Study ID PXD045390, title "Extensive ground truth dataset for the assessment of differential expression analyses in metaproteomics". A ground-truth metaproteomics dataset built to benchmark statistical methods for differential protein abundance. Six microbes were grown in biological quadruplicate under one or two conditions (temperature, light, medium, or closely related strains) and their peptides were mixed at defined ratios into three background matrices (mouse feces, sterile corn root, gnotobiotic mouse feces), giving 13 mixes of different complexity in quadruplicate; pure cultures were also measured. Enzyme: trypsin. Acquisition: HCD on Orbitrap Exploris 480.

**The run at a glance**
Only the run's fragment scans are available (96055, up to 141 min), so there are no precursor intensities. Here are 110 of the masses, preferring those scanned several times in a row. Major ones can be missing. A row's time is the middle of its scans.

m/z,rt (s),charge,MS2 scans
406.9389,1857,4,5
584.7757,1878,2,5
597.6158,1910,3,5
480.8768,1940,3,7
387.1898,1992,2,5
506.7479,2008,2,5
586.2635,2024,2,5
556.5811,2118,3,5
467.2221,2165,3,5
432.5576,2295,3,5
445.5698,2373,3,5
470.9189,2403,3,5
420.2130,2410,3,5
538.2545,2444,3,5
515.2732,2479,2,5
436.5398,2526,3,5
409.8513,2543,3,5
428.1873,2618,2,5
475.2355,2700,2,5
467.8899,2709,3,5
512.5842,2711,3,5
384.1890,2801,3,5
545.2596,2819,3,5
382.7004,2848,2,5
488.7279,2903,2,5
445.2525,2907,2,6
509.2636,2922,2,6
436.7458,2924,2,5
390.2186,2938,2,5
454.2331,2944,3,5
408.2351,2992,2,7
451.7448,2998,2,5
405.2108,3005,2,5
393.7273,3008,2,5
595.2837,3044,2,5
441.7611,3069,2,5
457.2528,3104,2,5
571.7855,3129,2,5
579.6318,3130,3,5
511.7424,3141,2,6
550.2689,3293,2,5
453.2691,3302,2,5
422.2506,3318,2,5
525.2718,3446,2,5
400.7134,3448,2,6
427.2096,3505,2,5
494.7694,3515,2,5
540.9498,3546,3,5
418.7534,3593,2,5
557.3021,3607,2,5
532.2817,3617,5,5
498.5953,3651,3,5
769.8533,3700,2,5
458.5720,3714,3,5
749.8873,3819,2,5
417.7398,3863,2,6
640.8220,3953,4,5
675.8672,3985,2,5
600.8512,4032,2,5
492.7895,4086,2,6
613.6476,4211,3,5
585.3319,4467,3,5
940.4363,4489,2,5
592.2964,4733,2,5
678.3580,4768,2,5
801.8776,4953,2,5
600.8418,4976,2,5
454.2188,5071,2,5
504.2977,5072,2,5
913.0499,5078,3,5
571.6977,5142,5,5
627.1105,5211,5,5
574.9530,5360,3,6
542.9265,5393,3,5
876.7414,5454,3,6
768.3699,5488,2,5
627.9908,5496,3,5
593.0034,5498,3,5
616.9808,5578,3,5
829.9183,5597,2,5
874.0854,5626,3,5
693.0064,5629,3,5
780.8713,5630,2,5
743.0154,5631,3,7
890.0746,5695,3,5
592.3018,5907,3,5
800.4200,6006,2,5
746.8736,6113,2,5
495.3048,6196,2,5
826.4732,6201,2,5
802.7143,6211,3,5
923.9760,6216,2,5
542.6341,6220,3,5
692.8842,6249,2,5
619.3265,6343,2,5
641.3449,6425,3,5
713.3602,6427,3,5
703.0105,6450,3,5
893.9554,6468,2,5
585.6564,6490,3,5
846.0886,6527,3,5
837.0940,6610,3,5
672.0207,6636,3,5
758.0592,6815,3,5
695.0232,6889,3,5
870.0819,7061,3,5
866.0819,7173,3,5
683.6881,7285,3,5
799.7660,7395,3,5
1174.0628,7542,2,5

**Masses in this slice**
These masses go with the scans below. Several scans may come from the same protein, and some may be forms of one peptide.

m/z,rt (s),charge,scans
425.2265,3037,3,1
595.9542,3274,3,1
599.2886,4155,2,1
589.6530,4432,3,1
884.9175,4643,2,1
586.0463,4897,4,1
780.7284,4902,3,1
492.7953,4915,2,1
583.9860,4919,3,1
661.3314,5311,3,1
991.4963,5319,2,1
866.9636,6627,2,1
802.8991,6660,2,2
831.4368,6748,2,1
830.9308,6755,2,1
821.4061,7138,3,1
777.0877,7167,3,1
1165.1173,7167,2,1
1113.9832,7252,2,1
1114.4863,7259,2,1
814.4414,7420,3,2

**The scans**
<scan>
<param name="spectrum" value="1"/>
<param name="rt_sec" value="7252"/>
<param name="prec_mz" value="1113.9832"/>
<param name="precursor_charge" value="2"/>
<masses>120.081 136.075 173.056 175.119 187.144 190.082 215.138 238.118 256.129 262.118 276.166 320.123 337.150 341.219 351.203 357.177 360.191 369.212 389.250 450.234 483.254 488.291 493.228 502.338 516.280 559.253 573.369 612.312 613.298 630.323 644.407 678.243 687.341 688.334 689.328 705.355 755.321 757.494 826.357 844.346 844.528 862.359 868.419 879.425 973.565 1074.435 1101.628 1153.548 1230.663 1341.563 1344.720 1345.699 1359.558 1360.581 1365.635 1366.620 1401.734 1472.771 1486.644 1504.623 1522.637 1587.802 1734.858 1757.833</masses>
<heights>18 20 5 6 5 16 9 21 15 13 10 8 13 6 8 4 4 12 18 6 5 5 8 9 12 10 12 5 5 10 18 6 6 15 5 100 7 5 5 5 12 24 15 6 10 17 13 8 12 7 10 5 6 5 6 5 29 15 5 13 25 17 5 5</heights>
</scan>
Best hit: ALGEGMSTDPDPSTYPGTLFNG (90%)
From: Acetyltransferase (RL4533, Q1MAM1, Rhizobium johnstonii)
Fragment ions: y2 at 190.082 | y3 at 337.150 | y4 at 450.234 | y7 at 705.355 | y8 at 868.419 | y11 at 1153.548 | y13 at 1365.635 | b6 at 559.253 | b9 at 862.359 | b11 at 1074.435 | b14 at 1359.558 | b15 at 1522.637 | y2-17 at 173.056 | y3-17 at 320.123 | y7-18 at 687.341 | y7-17 at 688.334 | b9-18 at 844.346 | b14-18 at 1341.563 | b15-18 at 1504.623 | int. PGT-18 at 238.118 | int. PGT at 256.129 | int. FN at 262.118 | int. LGEG at 357.177 | int. PGTL at 369.212 | int. PGTLF at 516.280 | int. PGTLFN at 630.323 | imm(F) at 120.081 | imm(Y) at 136.075
Likely interfering peptide: LTYDFDAGNEQESIAALLTR, 2+, precursor 1114.05. Ions: y1 at 175.119 | b2 at 215.138 | y2 at 276.166 | y3 at 389.250 | b4 at 493.228 | y5 at 573.369 | y6 at 644.407 | b6 at 755.321 | y7 at 757.494 | b7 at 826.357 | y8 at 844.528 | y9 at 973.565 | y10 at 1101.628 | y11 at 1230.663 | y13 at 1401.734 | y14 at 1472.771 | y15 at 1587.802 | y16 at 1734.858

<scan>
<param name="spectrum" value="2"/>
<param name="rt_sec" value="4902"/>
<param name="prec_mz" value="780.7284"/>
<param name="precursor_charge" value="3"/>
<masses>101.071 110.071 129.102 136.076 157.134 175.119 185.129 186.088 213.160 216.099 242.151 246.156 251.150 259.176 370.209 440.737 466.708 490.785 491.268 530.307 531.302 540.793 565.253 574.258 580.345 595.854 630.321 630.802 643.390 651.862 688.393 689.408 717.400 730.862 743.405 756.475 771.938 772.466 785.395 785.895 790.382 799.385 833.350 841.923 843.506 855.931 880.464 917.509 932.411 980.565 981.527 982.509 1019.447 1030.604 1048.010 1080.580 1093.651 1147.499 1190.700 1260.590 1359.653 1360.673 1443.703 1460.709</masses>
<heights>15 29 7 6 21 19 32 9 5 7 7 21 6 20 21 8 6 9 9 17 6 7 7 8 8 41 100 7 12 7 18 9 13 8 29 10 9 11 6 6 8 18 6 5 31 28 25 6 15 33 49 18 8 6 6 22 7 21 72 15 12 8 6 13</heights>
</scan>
Best hit: MAREDETVSQIVTHLPTGEAR (50%); MAREEDTVSQIVTHLPTGEAR (50%)
More than one sequence is compatible with the scan.
From: Polysaccharide acetyltransferase protein (pssR, Q1MD45, Rhizobium johnstonii), if the peptide is right
Fragment ions (top candidate): y1 at 175.119 | y2 at 246.156 | y6 at 630.321 | y7 at 743.405 | y8 at 880.464 | y8(2+) at 440.737 | y9 at 981.527 | y9(2+) at 491.268 | y10 at 1080.580 | y10(2+) at 540.793 | b7 at 833.350 | b8 at 932.411 | b8(2+) at 466.708 | b9 at 1019.447 | b10 at 1147.499 | b10(2+) at 574.258 | b11 at 1260.590 | b11(2+) at 630.802 | b12 at 1359.653 | b13 at 1460.709 | b13(2+) at 730.862 | b14(2+) at 799.385 | b15(2+) at 855.931 | b19(2+) at 1048.010 | b10-18(2+) at 565.253 | b14-18(2+) at 790.382 | int. IV at 213.160 | int. SQ at 216.099 | int. HL at 251.150 | imm(Q) at 101.071 | imm(H) at 110.071
Likely interfering peptide: ALGQPIHSLLGGQLR, 2+, precursor 780.46. Ions: b2 at 185.129 | b3 at 242.151 | b4 at 370.209 | y5 at 530.307 | b6 at 580.345 | y6 at 643.390 | b7 at 717.400 | y7 at 756.475 | y8 at 843.506 | y9 at 980.565 | b10 at 1030.604 | y10 at 1093.651 | y11 at 1190.700

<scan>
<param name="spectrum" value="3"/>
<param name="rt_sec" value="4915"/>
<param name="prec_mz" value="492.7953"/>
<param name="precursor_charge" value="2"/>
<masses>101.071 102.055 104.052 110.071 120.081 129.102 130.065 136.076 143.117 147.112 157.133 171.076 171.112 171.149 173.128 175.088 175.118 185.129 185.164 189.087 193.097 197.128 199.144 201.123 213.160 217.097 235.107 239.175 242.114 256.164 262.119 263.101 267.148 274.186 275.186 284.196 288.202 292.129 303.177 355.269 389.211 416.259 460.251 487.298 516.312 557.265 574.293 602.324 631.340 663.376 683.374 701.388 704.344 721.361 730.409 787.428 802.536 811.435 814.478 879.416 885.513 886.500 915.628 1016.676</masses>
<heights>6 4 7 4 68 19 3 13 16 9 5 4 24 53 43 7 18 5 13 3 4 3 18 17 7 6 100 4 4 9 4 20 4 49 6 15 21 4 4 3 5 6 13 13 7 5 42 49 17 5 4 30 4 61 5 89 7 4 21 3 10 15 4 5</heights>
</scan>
Best hit: VALVDAIAGR (99%)
From: TetR family transcriptional regulator (rmeR, Q1MCG8, Rhizobium johnstonii)
Fragment ions: y1 at 175.118 | y3 at 303.177 | y4 at 416.259 | y5 at 487.298 | y6 at 602.324 | y7 at 701.388 | y8 at 814.478 | y9 at 885.513 | b2 at 171.112 | b3 at 284.196 | a2 at 143.117
Likely interfering peptide: VVGVDIDIR, 2+, precursor 493.29. Ions: b2 at 199.144 | b3 at 256.164 | y2 at 288.202 | y4 at 516.312 | y5 at 631.340 | y6 at 730.409 | y7 at 787.428 | y8 at 886.500

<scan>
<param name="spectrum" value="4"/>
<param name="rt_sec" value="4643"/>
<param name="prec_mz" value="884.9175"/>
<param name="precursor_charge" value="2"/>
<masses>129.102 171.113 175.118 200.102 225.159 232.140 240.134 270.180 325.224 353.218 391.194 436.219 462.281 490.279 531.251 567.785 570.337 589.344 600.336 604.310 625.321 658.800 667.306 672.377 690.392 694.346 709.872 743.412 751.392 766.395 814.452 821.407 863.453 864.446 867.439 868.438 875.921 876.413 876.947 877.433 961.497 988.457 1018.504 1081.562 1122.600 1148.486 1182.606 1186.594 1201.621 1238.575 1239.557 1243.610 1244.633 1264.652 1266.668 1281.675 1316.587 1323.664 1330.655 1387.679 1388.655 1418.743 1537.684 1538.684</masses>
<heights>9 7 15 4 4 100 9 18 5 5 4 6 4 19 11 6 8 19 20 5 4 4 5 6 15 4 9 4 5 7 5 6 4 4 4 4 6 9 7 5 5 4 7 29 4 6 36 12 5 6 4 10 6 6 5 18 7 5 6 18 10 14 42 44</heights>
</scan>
Best hit: (-17.03)-QPLNPAC(+57.02)GGGFRPSDGR (90%)
From: Lipoprotein (DLJ82_1542, A0A2Z4YFX2, Rhizobium leguminosarum)
Fragment ions: y1 at 175.118 | y2 at 232.140 | y5 at 531.251 | y13(2+) at 667.306 | b4 at 436.219 | b6 at 604.310 | b12 at 1238.575 | b15 at 1537.684 | y10-17 at 988.457 | y11-17 at 1148.486 | y13-17 at 1316.587 | y13-17(2+) at 658.800 | b15 iso1 at 1538.684

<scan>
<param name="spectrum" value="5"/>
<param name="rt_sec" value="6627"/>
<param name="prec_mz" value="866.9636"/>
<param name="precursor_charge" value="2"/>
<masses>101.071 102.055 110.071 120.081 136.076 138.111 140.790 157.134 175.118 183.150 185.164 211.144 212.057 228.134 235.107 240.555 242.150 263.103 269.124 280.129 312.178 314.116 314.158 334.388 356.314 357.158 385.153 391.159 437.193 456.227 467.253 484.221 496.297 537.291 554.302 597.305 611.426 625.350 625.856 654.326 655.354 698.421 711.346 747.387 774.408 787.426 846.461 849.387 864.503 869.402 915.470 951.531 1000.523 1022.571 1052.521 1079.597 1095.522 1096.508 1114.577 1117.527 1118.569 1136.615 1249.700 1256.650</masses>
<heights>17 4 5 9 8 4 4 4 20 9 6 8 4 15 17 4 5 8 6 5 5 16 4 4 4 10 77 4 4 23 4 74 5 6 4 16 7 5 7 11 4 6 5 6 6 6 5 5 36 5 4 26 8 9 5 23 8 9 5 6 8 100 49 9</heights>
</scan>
Best hit: (-17.03)-QMAAVIGGASPASIALHR (99%)
From: Acetyltransferase (RL4533, Q1MAM1, Rhizobium johnstonii)
Fragment ions: y1 at 175.118 | y2 at 312.178 | y4 at 496.297 | y8 at 864.503 | y9 at 951.531 | y10 at 1022.571 | y11 at 1079.597 | y12 at 1136.615 | y13 at 1249.700 | y13(2+) at 625.350 | b3 at 314.116 | b4 at 385.153 | b5 at 484.221 | b6 at 597.305 | b7 at 654.326 | b8 at 711.346 | a4 at 357.158 | a5 at 456.227 | int. IGG at 228.134 | int. AAV at 242.150 | imm(Q) at 101.071 | imm(H) at 110.071 | y13(2+) iso1 at 625.856

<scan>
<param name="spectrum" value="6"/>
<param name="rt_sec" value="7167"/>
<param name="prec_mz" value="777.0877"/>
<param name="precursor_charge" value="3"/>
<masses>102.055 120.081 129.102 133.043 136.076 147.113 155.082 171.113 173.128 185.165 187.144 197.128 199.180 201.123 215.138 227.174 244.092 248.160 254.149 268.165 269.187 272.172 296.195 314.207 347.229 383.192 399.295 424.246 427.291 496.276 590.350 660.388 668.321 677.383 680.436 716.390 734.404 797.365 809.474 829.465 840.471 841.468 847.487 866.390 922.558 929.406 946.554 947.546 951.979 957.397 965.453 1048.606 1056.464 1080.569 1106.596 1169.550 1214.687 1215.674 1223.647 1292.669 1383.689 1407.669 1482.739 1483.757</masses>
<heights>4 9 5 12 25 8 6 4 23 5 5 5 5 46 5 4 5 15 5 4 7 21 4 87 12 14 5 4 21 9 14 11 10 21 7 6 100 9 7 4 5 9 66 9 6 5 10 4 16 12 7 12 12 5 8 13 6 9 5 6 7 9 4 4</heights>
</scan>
Best hit: SIILPGVEIGDEC(+57.02)VIGSGSVVTK (90%)
From: Polysaccharide acetyltransferase protein (pssR, Q1MD45, Rhizobium johnstonii)
Fragment ions: y1 at 147.113 | y2 at 248.160 | y3 at 347.229 | y6 at 590.350 | y7 at 677.383 | y8 at 734.404 | y9 at 847.487 | y9(2+) at 424.246 | y10 at 946.554 | y11 at 1106.596 | y14 at 1407.669 | y19(2+) at 951.979 | b2 at 201.123 | b3 at 314.207 | b4 at 427.291 | b7 at 680.436 | b8 at 809.474 | b9 at 922.558 | b12 at 1223.647 | b13 at 1383.689 | b14 at 1482.739 | y1-18 at 129.102 | y4-17(2+) at 215.138 | y8-18 at 716.390 | y9-18 at 829.465 | b3-18 at 296.195 | a2 at 173.128 | a4 at 399.295 | int. PG at 155.082 | int. IG at 171.113 | int. II-28 at 199.180 | int. II at 227.174 | int. PGV at 254.149 | int. LPG at 268.165 | int. PGVE at 383.192 | int. PGVEI at 496.276 | imm(E) at 102.055 | imm(C(cam)) at 133.043

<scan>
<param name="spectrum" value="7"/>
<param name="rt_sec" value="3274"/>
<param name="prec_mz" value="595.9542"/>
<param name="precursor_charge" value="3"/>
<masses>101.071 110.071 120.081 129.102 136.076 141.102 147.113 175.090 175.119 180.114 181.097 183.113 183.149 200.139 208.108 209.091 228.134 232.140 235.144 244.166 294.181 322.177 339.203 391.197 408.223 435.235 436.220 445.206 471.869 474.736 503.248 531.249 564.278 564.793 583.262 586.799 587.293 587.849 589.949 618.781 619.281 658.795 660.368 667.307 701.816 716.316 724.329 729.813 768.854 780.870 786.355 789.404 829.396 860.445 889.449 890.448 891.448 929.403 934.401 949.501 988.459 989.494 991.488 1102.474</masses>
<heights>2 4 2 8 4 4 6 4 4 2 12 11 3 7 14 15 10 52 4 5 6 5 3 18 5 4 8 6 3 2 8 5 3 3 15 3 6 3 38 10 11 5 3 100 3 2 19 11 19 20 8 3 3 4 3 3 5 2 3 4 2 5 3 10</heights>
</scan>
Compared with scan 4, the neutral mass is about 17.02 Da heavier. Shared peaks include scan 4's y1, y2, y5 and y13(2+).
Best hit: QPLNPAC(+57.02)GGGFRPSDGR (99%)
From: Lipoprotein (DLJ82_1542, A0A2Z4YFX2, Rhizobium leguminosarum)
Fragment ions: y1 at 175.119 | y2 at 232.140 | y5 at 531.249 | y8 at 891.448 | y9(2+) at 474.736 | y10(2+) at 503.248 | y11(2+) at 583.262 | y12(2+) at 618.781 | y13(2+) at 667.307 | y14(2+) at 724.329 | y15(2+) at 780.870 | y16(2+) at 829.396 | b3 at 339.203 | y10-17 at 988.459 | y13-17(2+) at 658.795 | b2-18 at 208.108 | b2-17 at 209.091 | b3-17 at 322.177 | b4-18 at 435.235 | b4-17 at 436.220 | b15-18(2+) at 768.854 | a1 at 101.071 | precursor-18(3+) at 589.949 | int. LN-28 at 200.139 | int. LN at 228.134 | imm(F) at 120.081 | y12(2+) iso1 at 619.281

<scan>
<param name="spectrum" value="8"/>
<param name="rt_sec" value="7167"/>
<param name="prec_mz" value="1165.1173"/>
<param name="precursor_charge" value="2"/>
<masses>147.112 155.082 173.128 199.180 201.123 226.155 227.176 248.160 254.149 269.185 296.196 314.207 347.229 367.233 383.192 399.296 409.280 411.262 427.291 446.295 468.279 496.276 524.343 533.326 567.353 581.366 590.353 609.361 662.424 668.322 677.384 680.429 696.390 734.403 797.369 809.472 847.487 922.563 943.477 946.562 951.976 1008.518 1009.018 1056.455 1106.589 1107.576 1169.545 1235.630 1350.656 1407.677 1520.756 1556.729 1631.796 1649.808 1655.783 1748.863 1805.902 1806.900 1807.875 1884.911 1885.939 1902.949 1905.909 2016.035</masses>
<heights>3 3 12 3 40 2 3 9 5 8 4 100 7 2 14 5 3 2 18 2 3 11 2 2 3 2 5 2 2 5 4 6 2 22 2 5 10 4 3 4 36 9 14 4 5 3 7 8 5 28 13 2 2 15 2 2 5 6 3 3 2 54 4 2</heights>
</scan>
The same neutral mass as scan 6, in a different charge state and at about the same time. Shared peaks include that scan's y6, y7, y8, y9, y10, y11, y14 and y19(2+).
Best hit: SIILPGVEIGDEC(+57.02)VIGSGSVVTK (99%)
From: Polysaccharide acetyltransferase protein (pssR, Q1MD45, Rhizobium johnstonii)
Fragment ions: y1 at 147.112 | y2 at 248.160 | y3 at 347.229 | y4 at 446.295 | y5 at 533.326 | y6 at 590.353 | y7 at 677.384 | y8 at 734.403 | y9 at 847.487 | y10 at 946.562 | y11 at 1106.589 | y12 at 1235.630 | y13 at 1350.656 | y14 at 1407.677 | y15 at 1520.756 | y16 at 1649.808 | y17 at 1748.863 | y18 at 1805.902 | y19 at 1902.949 | y19(2+) at 951.976 | y20 at 2016.035 | y20(2+) at 1008.518 | b2 at 201.123 | b3 at 314.207 | b4 at 427.291 | b5 at 524.343 | b6 at 581.366 | b7 at 680.429 | b8 at 809.472 | b9 at 922.563 | y16-18 at 1631.796 | y19-17 at 1885.939 | b3-18 at 296.196 | b4-18 at 409.280 | b7-18 at 662.424 | a2 at 173.128 | a4 at 399.296 | int. PG at 155.082 | int. II-28 at 199.180 | int. II at 227.176 | int. PGV at 254.149 | int. LPGV at 367.233 | int. PGVE at 383.192 | int. PGVEI at 496.276 | y20(2+) iso1 at 1009.018 | y18 iso1 at 1806.900

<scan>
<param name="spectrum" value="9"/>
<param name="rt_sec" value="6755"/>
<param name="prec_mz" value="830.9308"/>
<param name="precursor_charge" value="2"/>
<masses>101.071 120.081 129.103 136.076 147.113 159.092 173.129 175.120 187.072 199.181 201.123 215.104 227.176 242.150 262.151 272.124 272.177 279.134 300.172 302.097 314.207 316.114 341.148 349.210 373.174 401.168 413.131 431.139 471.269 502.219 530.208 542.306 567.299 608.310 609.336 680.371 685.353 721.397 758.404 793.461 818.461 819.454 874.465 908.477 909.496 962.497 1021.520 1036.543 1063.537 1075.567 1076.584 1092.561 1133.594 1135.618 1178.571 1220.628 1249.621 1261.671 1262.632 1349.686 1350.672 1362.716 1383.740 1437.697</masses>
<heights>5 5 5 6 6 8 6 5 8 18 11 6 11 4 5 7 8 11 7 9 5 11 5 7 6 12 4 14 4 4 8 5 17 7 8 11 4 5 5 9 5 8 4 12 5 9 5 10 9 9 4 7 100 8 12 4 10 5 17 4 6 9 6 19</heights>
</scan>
Best hit: WLVEDSIYLAPQAR (45%)
From: Acetyltransferase (RL4533, Q1MAM1, Rhizobium johnstonii), if the peptide is right
Fragment ions: y1 at 175.120 | y4 at 471.269 | y5 at 542.306 | y7 at 818.461 | y10 at 1133.594 | y10(2+) at 567.299 | y11 at 1262.632 | b2 at 300.172 | a2 at 272.177 | imm(Q) at 101.071 | imm(Y) at 136.076 | imm(W) at 159.092

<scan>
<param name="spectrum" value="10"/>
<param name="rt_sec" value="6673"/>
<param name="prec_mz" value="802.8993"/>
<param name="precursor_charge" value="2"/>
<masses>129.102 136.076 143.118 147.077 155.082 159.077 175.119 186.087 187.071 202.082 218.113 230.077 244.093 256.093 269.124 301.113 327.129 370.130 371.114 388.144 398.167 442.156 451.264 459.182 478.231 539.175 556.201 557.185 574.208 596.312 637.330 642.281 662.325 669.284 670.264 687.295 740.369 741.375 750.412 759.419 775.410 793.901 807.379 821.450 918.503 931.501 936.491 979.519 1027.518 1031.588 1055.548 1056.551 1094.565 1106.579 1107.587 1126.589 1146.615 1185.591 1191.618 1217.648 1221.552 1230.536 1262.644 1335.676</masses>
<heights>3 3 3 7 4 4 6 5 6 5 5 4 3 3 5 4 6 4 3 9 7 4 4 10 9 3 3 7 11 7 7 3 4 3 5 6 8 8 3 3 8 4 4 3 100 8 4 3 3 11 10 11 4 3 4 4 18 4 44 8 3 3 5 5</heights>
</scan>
Best hit: DASNADIPAIADIYR (99%)
From: Acetyltransferase (RL4533, Q1MAM1, Rhizobium johnstonii)
Fragment ions: y1 at 175.119 | y3 at 451.264 | y5 at 637.330 | y6 at 750.412 | y7 at 821.450 | y8 at 918.503 | y9 at 1031.588 | y10 at 1146.615 | y11 at 1217.648 | b2 at 187.071 | b4 at 388.144 | b5 at 459.182 | b6 at 574.208 | b7 at 687.295 | b3-18 at 256.093 | b5-17 at 442.156 | b6-18 at 556.201 | b6-17 at 557.185 | b7-18 at 669.284 | b7-17 at 670.264 | a2 at 159.077 | precursor-18(2+) at 793.901 | int. NA at 186.087 | int. SN at 202.082 | int. NAD at 301.113 | imm(Y) at 136.076

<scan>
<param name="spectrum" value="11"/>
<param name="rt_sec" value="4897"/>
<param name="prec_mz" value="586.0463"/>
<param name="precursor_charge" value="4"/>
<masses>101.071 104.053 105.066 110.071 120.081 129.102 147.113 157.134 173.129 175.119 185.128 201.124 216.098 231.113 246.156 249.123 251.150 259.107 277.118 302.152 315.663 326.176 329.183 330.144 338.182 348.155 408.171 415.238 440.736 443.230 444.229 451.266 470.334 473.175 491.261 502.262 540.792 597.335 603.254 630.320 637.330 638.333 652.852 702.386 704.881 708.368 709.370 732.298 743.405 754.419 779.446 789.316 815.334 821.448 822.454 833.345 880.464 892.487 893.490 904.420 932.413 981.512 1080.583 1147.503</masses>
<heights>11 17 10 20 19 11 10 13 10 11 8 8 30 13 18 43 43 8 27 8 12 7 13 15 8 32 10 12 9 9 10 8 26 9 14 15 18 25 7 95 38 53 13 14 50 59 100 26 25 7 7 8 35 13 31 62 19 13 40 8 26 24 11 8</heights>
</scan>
Best hit: MAREDETVSQIVTHLPTGEAR isolated at M+1 (98%)
From: Polysaccharide acetyltransferase protein (pssR, Q1MD45, Rhizobium johnstonii)
Fragment ions: y1 at 175.119 | y2 at 246.156 | y6 at 630.320 | y6(2+) at 315.663 | y7 at 743.405 | y8 at 880.464 | y8(2+) at 440.736 | y9 at 981.512 | y9(2+) at 491.261 | y10 at 1080.583 | y10(2+) at 540.792 | y11(2+) at 597.335 | y13(2+) at 704.881 | y14(2+) at 754.419 | b5 at 603.254 | b6 at 732.298 | b7 at 833.345 | b8 at 932.413 | b10 at 1147.503 | y12-17(2+) at 652.852 | b7-18 at 815.334 | b7-18(2+) at 408.171 | a8 at 904.420 | int. TV-28 at 173.129 | int. TV at 201.124 | int. SQ at 216.098 | int. HL at 251.150 | int. SQI at 329.183 | int. VTH at 338.182 | int. IVTH at 451.266 | imm(Q) at 101.071 | imm(M) at 104.053 | imm(H) at 110.071

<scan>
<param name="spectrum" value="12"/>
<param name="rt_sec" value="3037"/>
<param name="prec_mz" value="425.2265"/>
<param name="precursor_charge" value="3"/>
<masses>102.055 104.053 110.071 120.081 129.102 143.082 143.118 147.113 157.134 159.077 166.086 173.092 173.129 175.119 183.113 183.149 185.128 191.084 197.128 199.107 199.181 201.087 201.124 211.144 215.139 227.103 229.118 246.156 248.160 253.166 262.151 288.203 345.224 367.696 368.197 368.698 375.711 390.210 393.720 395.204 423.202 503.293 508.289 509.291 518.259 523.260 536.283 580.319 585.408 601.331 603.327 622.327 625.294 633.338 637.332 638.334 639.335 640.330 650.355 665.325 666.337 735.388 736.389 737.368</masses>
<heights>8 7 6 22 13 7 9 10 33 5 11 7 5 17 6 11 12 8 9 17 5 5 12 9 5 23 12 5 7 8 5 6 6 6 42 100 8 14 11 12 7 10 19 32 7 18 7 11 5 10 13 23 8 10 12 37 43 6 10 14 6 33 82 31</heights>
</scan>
Best hit: no peptide assigned

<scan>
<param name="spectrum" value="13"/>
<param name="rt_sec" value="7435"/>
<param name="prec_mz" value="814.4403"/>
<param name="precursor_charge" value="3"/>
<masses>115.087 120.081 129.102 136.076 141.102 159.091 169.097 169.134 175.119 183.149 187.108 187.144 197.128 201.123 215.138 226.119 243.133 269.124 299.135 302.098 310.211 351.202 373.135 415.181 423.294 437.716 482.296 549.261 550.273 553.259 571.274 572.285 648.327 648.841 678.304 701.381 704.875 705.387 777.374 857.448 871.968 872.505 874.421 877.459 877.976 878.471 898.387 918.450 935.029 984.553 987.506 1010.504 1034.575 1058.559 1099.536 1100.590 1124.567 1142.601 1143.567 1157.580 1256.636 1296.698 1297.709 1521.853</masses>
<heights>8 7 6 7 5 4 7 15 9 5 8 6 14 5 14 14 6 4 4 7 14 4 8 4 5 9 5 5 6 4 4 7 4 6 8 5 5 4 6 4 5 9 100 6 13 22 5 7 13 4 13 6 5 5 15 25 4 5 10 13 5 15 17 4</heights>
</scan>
Best hit: no peptide assigned
Part of the spectrum fits: DDAAVFSGLFWSGTR, 2+, precursor 814.89. Ions: y1 at 175.119 | b3 at 302.098 | b4 at 373.135 | y9 at 1010.504 | y10 at 1157.580 | y11 at 1256.636

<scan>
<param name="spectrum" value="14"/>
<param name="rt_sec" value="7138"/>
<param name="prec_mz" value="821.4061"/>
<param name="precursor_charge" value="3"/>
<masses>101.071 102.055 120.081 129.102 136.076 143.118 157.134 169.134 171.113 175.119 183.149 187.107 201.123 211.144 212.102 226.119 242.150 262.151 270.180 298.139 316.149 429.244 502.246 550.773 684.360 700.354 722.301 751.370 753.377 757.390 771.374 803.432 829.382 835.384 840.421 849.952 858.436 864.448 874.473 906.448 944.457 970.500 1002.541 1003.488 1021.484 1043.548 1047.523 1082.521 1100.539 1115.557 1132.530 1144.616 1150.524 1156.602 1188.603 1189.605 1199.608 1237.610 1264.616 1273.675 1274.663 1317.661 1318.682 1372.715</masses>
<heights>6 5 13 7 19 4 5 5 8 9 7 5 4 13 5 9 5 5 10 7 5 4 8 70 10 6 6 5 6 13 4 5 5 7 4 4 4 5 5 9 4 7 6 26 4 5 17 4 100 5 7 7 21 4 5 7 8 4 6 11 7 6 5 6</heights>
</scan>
Best hit: ESVLN(+0.98)GVASYEIVPPSEAEMALR (95%)
From: Acetyltransferase (RL4533, Q1MAM1, Rhizobium johnstonii)
Fragment ions: y1 at 175.119 | y9 at 1003.488 | y9(2+) at 502.246 | y10 at 1100.539 | y10(2+) at 550.773 | y11 at 1199.608 | b3 at 316.149 | b7 at 700.354 | b10 at 1021.484 | b11 at 1150.524 | y10-18 at 1082.521 | b3-18 at 298.139 | b8-18 at 753.377 | b9-18 at 840.421 | b11-18 at 1132.530 | a1 at 102.055 | int. VA-28 at 143.118 | int. VA at 171.113 | int. SV at 187.107 | imm(Y) at 136.076

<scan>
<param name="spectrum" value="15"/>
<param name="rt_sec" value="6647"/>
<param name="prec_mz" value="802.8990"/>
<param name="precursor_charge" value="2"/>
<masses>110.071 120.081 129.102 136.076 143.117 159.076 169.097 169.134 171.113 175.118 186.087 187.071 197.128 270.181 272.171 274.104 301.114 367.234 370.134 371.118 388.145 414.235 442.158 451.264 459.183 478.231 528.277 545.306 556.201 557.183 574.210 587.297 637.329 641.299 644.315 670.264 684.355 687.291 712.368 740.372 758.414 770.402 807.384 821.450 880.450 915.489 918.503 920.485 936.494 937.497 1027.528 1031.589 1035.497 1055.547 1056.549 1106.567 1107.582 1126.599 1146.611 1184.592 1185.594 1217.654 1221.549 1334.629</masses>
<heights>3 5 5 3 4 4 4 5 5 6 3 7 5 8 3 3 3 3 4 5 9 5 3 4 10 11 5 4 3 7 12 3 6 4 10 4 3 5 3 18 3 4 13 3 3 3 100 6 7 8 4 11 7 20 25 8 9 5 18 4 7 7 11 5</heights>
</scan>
Same precursor as scan 10 and at about the same time. Shared peaks include scan 10's y1, y3, y5, y7, y8, y9, y10 and y11.
Best hit: DASNADIPAIADIYR (99%)
From: Acetyltransferase (RL4533, Q1MAM1, Rhizobium johnstonii)
Fragment ions: y1 at 175.118 | y3 at 451.264 | y5 at 637.329 | y7 at 821.450 | y8 at 918.503 | y9 at 1031.589 | y10 at 1146.611 | y11 at 1217.654 | b2 at 187.071 | b3 at 274.104 | b4 at 388.145 | b5 at 459.183 | b6 at 574.210 | b7 at 687.291 | b4-18 at 370.134 | b4-17 at 371.118 | b5-17 at 442.158 | b6-18 at 556.201 | b6-17 at 557.183 | b7-17 at 670.264 | a2 at 159.076 | int. PA at 169.097 | int. NA at 186.087 | int. NAD at 301.114 | imm(Y) at 136.076
Likely interfering peptide: HFVEAGVPVLGIEPAENVAEVAR, 3+, precursor 801.76. Ions: y5 at 545.306 | b6 at 641.299 | b7 at 740.372 | y7 at 758.414 | b9 at 936.494 | y10 at 1055.547 | y11 at 1184.592

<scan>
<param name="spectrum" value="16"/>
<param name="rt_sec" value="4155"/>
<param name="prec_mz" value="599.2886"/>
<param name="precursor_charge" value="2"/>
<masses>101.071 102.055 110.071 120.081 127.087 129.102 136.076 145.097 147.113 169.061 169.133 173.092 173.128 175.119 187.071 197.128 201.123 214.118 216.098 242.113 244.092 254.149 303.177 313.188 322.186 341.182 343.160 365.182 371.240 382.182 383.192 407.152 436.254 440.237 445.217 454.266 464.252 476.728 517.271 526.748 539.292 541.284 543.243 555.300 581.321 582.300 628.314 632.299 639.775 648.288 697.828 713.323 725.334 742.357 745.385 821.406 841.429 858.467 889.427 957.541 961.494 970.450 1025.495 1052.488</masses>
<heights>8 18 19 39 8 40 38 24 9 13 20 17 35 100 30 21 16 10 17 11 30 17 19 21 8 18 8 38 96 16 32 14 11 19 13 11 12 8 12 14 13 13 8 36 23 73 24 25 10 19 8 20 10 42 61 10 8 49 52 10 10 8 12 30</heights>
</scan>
Best hit: TAGFEEVGLM(+15.99)K (40%)
From: Acetyltransferase (RL4533, Q1MAM1, Rhizobium johnstonii), if the peptide is right
Fragment ions: y1 at 147.113 | y4 at 464.252 | y7 at 821.406 | y9 at 1025.495 | b2 at 173.092 | y1-18 at 129.102 | y9-64 at 961.494 | a2 at 145.097 | imm(E) at 102.055 | imm(F) at 120.081
Likely interfering peptide: EGLTVNEYFNSTHGAR, 3+, precursor 598.95. Ions: y1 at 175.119 | b2 at 187.071 | y3 at 303.177 | y4 at 440.237 | y5 at 541.284 | y6 at 628.314 | y7 at 742.357 | y8 at 889.427 | y9 at 1052.488

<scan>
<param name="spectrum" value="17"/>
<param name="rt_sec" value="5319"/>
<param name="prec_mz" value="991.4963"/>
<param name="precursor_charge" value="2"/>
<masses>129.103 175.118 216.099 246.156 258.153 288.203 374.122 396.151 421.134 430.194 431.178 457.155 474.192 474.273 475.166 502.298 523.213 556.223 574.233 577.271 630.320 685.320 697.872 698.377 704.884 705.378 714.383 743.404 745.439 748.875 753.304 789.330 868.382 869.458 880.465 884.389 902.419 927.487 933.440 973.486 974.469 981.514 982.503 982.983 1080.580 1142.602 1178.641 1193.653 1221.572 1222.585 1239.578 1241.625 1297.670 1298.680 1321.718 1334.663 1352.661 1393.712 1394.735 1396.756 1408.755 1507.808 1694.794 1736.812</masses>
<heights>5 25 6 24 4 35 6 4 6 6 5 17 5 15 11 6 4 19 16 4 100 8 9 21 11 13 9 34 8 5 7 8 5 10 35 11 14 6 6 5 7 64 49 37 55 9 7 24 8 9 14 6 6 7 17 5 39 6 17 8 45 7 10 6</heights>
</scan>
Best hit: EDETVSQIVTHLPTGEAR (75%); EEDTVSQIVTHLPTGEAR (20%)
More than one sequence is compatible with the scan.
From: Polysaccharide acetyltransferase protein (pssR, Q1MD45, Rhizobium johnstonii), if the peptide is right
Fragment ions (top candidate): y1 at 175.118 | y2 at 246.156 | y6 at 630.320 | y7 at 743.404 | y8 at 880.465 | y9 at 981.514 | y10 at 1080.580 | y11 at 1193.653 | y12 at 1321.718 | y13 at 1408.755 | y13(2+) at 704.884 | y14 at 1507.808 | y16(2+) at 869.458 | b3 at 374.122 | b4 at 475.166 | b5 at 574.233 | b7 at 789.330 | b8 at 902.419 | b11 at 1239.578 | b12 at 1352.661 | b16 at 1736.812 | b4-18 at 457.155 | b5-18 at 556.223 | b8-18 at 884.389 | b11-18 at 1221.572 | b12-18 at 1334.663 | precursor-18(2+) at 982.503 | precursor-17(2+) at 982.983 | int. SQ at 216.099 | b11-18 iso1 at 1222.585

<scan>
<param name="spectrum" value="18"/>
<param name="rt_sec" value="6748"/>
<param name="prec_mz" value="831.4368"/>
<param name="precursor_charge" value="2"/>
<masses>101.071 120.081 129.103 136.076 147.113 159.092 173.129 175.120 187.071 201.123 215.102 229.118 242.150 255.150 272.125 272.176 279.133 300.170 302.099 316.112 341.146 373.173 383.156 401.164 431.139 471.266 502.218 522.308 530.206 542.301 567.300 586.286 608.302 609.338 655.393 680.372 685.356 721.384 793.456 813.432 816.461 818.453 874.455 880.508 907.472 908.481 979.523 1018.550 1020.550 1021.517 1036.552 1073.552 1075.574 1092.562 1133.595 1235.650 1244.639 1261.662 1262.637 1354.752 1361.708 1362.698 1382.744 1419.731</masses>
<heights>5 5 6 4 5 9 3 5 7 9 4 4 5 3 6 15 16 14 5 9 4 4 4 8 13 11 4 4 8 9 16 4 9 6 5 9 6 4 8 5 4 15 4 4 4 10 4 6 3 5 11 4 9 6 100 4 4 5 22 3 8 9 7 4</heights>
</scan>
Best hit: WLVEDSIYLAPQAR isolated at M+1 (99%)
From: Acetyltransferase (RL4533, Q1MAM1, Rhizobium johnstonii)
Fragment ions: y1 at 175.120 | y4 at 471.266 | y5 at 542.301 | y6 at 655.393 | y7 at 818.453 | y10 at 1133.595 | y10(2+) at 567.300 | y11 at 1262.637 | y12 at 1361.708 | b2 at 300.170 | y11-18 at 1244.639 | a2 at 272.176 | int. SI-28 at 173.129 | int. SI at 201.123 | int. VE at 229.118 | imm(Q) at 101.071 | imm(Y) at 136.076 | imm(W) at 159.092

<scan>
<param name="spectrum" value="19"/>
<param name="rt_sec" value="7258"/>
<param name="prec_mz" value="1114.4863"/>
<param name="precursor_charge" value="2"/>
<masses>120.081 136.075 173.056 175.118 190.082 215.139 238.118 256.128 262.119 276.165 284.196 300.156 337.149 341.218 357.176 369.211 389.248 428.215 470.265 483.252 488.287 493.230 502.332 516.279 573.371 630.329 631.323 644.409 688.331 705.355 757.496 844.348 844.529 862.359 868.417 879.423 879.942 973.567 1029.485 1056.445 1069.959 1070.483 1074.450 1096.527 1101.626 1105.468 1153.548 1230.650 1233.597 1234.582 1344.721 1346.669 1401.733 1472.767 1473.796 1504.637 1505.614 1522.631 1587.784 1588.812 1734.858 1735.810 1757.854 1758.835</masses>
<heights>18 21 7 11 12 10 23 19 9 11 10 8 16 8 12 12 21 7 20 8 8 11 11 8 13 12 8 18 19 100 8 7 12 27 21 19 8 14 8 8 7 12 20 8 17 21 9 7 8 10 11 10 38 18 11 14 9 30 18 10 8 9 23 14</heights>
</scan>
Best hit: ALGEGMSTDPDPSTYPGTLFNG isolated at M+1 (90%)
From: Acetyltransferase (RL4533, Q1MAM1, Rhizobium johnstonii)
Fragment ions: y2 at 190.082 | y3 at 337.149 | y7 at 705.355 | y8 at 868.417 | y11 at 1153.548 | b5 at 428.215 | b9 at 862.359 | b15 at 1522.631 | y2-17 at 173.056 | y7-17 at 688.331 | b9-18 at 844.348 | int. PGT-18 at 238.118 | int. PGT at 256.128 | int. LGE at 300.156 | int. LGEG at 357.176 | int. PGTL at 369.211 | int. PGTLF at 516.279 | imm(F) at 120.081 | imm(Y) at 136.075

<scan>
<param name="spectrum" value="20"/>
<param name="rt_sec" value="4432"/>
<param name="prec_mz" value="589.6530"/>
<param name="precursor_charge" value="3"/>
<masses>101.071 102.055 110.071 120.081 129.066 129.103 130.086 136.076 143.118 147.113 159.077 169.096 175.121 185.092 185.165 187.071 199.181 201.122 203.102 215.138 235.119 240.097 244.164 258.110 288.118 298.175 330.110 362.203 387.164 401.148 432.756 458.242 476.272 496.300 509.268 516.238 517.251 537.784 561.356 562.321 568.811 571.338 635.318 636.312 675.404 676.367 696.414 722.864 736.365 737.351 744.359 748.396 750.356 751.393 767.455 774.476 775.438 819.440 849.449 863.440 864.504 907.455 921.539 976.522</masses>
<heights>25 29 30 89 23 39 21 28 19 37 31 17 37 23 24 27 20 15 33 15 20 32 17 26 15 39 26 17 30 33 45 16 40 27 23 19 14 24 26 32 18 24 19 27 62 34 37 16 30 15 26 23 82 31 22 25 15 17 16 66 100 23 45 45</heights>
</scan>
Best hit: QM(+15.99)AAVIGGASPASIALHR isolated at M+1 (99%)
From: Acetyltransferase (RL4533, Q1MAM1, Rhizobium johnstonii)
Fragment ions: y1 at 175.121 | y4 at 496.300 | y6 at 696.414 | y7 at 767.455 | y8 at 864.504 | y8(2+) at 432.756 | y9(2+) at 476.272 | y12(2+) at 568.811 | y17(2+) at 819.440 | b5 at 517.251 | b8 at 744.359 | b3-17 at 330.110 | b4-17 at 401.148 | a1 at 101.071 | imm(H) at 110.071

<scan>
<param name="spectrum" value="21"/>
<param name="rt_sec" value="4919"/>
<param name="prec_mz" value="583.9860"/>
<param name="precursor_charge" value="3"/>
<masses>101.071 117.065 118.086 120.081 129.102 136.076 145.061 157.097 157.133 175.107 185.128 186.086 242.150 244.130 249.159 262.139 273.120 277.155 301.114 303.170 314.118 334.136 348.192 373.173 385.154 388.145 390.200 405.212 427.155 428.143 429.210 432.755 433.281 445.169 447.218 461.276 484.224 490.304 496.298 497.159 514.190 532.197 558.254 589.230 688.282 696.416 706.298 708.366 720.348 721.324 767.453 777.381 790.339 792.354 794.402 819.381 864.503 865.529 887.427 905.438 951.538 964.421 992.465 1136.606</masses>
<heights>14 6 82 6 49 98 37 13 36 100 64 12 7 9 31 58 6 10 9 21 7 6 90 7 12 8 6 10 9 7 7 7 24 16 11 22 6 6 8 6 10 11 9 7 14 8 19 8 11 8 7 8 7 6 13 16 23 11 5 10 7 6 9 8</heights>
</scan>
Against scan 5, the neutral mass is about 17.02 Da heavier. Recurring here: scan 5's y4, y8, y9 and y12.
Best hit: QMAAVIGGASPASIALHR (90%)
From: Acetyltransferase (RL4533, Q1MAM1, Rhizobium johnstonii)
Fragment ions: y4 at 496.298 | y6 at 696.416 | y7 at 767.453 | y8 at 864.503 | y8(2+) at 432.755 | y9 at 951.538 | y12 at 1136.606 | b3-17 at 314.118 | b4-17 at 385.154 | b5-17 at 484.224 | a1 at 101.071
Likely interfering peptide: IAYIGSDGQSGV, 2+, precursor 583.79. Ions: y1 at 118.086 | y2 at 175.107 | b2 at 185.128 | y3 at 262.139 | b3 at 348.192 | y4 at 390.200 | y5 at 447.218 | b4 at 461.276 | y8 at 706.298 | b8 at 777.381 | y9 at 819.381 | b9 at 905.438 | b10 at 992.465

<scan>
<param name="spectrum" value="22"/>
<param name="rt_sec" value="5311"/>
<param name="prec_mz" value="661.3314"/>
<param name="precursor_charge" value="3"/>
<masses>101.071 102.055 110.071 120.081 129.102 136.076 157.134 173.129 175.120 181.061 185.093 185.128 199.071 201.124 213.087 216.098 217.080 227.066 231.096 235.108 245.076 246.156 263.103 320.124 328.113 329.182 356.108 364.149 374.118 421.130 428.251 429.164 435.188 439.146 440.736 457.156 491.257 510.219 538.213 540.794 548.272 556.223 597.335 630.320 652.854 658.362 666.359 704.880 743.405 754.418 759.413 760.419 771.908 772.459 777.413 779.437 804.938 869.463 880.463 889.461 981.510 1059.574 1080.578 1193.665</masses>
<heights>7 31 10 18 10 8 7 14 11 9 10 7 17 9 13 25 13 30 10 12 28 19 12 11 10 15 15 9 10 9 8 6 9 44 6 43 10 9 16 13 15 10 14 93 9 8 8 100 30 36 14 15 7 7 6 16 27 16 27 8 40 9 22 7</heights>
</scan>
Best hit: EDETVSQIVTHLPTGEAR (99%)
From: Polysaccharide acetyltransferase protein (pssR, Q1MD45, Rhizobium johnstonii)
Fragment ions: y1 at 175.120 | y2 at 246.156 | y6 at 630.320 | y7 at 743.405 | y8 at 880.463 | y8(2+) at 440.736 | y9 at 981.510 | y9(2+) at 491.257 | y10 at 1080.578 | y10(2+) at 540.794 | y11 at 1193.665 | y11(2+) at 597.335 | y13(2+) at 704.880 | y14(2+) at 754.418 | y15(2+) at 804.938 | y16(2+) at 869.463 | b2 at 245.076 | b3 at 374.118 | y12-17(2+) at 652.854 | b2-18 at 227.066 | b3-18 at 356.108 | b4-18 at 457.156 | b5-18 at 556.223 | a1 at 102.055 | a2 at 217.080 | int. TV-28 at 173.129 | int. TV at 201.124 | int. ET-18 at 213.087 | int. SQ at 216.098 | int. ET at 231.096 | int. SQI at 329.182 | int. VSQI at 428.251 | imm(Q) at 101.071 | imm(H) at 110.071

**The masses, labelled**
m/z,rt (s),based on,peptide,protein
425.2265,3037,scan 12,no label,-
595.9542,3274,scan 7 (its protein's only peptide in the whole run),QPLNPAC(+57.02)GGGFRPSDGR,Lipoprotein (A0A2Z4YFX2) (rests on one peptide)
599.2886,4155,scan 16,TAGFEEVGLM(+15.99)K (only a guess),"Acetyltransferase (Q1MAM1), if the peptide is right"
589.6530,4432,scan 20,QM(+15.99)AAVIGGASPASIALHR isolated at M+1,Acetyltransferase (Q1MAM1)
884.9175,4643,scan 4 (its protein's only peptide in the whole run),(-17.03)-QPLNPAC(+57.02)GGGFRPSDGR,Lipoprotein (A0A2Z4YFX2) (rests on one peptide)
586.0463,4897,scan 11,MAREDETVSQIVTHLPTGEAR isolated at M+1,pssR
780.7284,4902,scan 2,MAREDETVSQIVTHLPTGEAR (only a guess),"pssR, if the peptide is right"
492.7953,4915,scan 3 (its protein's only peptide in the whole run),VALVDAIAGR,rmeR (rests on one peptide)
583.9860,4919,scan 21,QMAAVIGGASPASIALHR,Acetyltransferase (Q1MAM1)
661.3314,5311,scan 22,EDETVSQIVTHLPTGEAR,pssR
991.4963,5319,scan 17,EDETVSQIVTHLPTGEAR (uncertain),"pssR, if the peptide is right"
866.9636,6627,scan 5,(-17.03)-QMAAVIGGASPASIALHR,Acetyltransferase (Q1MAM1)
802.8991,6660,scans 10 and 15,DASNADIPAIADIYR,Acetyltransferase (Q1MAM1)
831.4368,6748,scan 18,WLVEDSIYLAPQAR isolated at M+1,Acetyltransferase (Q1MAM1)
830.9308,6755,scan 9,WLVEDSIYLAPQAR (only a guess),"Acetyltransferase (Q1MAM1), if the peptide is right"
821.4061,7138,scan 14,ESVLN(+0.98)GVASYEIVPPSEAEMALR,Acetyltransferase (Q1MAM1)
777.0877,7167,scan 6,SIILPGVEIGDEC(+57.02)VIGSGSVVTK,pssR
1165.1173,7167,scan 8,SIILPGVEIGDEC(+57.02)VIGSGSVVTK,pssR
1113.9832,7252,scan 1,ALGEGMSTDPDPSTYPGTLFNG,Acetyltransferase (Q1MAM1)
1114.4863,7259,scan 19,ALGEGMSTDPDPSTYPGTLFNG isolated at M+1,Acetyltransferase (Q1MAM1)
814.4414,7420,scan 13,no label,-

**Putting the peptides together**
- Scans 1, 5, 10, 14, 15, 18, 19, 20 and 21: 5 peptides of Acetyltransferase (RL4533, Q1MAM1, Rhizobium johnstonii). These scans cover residues 22-59, 97-110, 133-150 and 179-200 of its 200 residues. Scans 9 and 16 may belong here too.
- Scans 6, 8, 11 and 22: 3 peptides of Polysaccharide acetyltransferase protein (pssR, Q1MD45, Rhizobium johnstonii). These scans cover residues 97-119 and 148-168 of its 168 residues. Scans 2 and 17 may belong here too.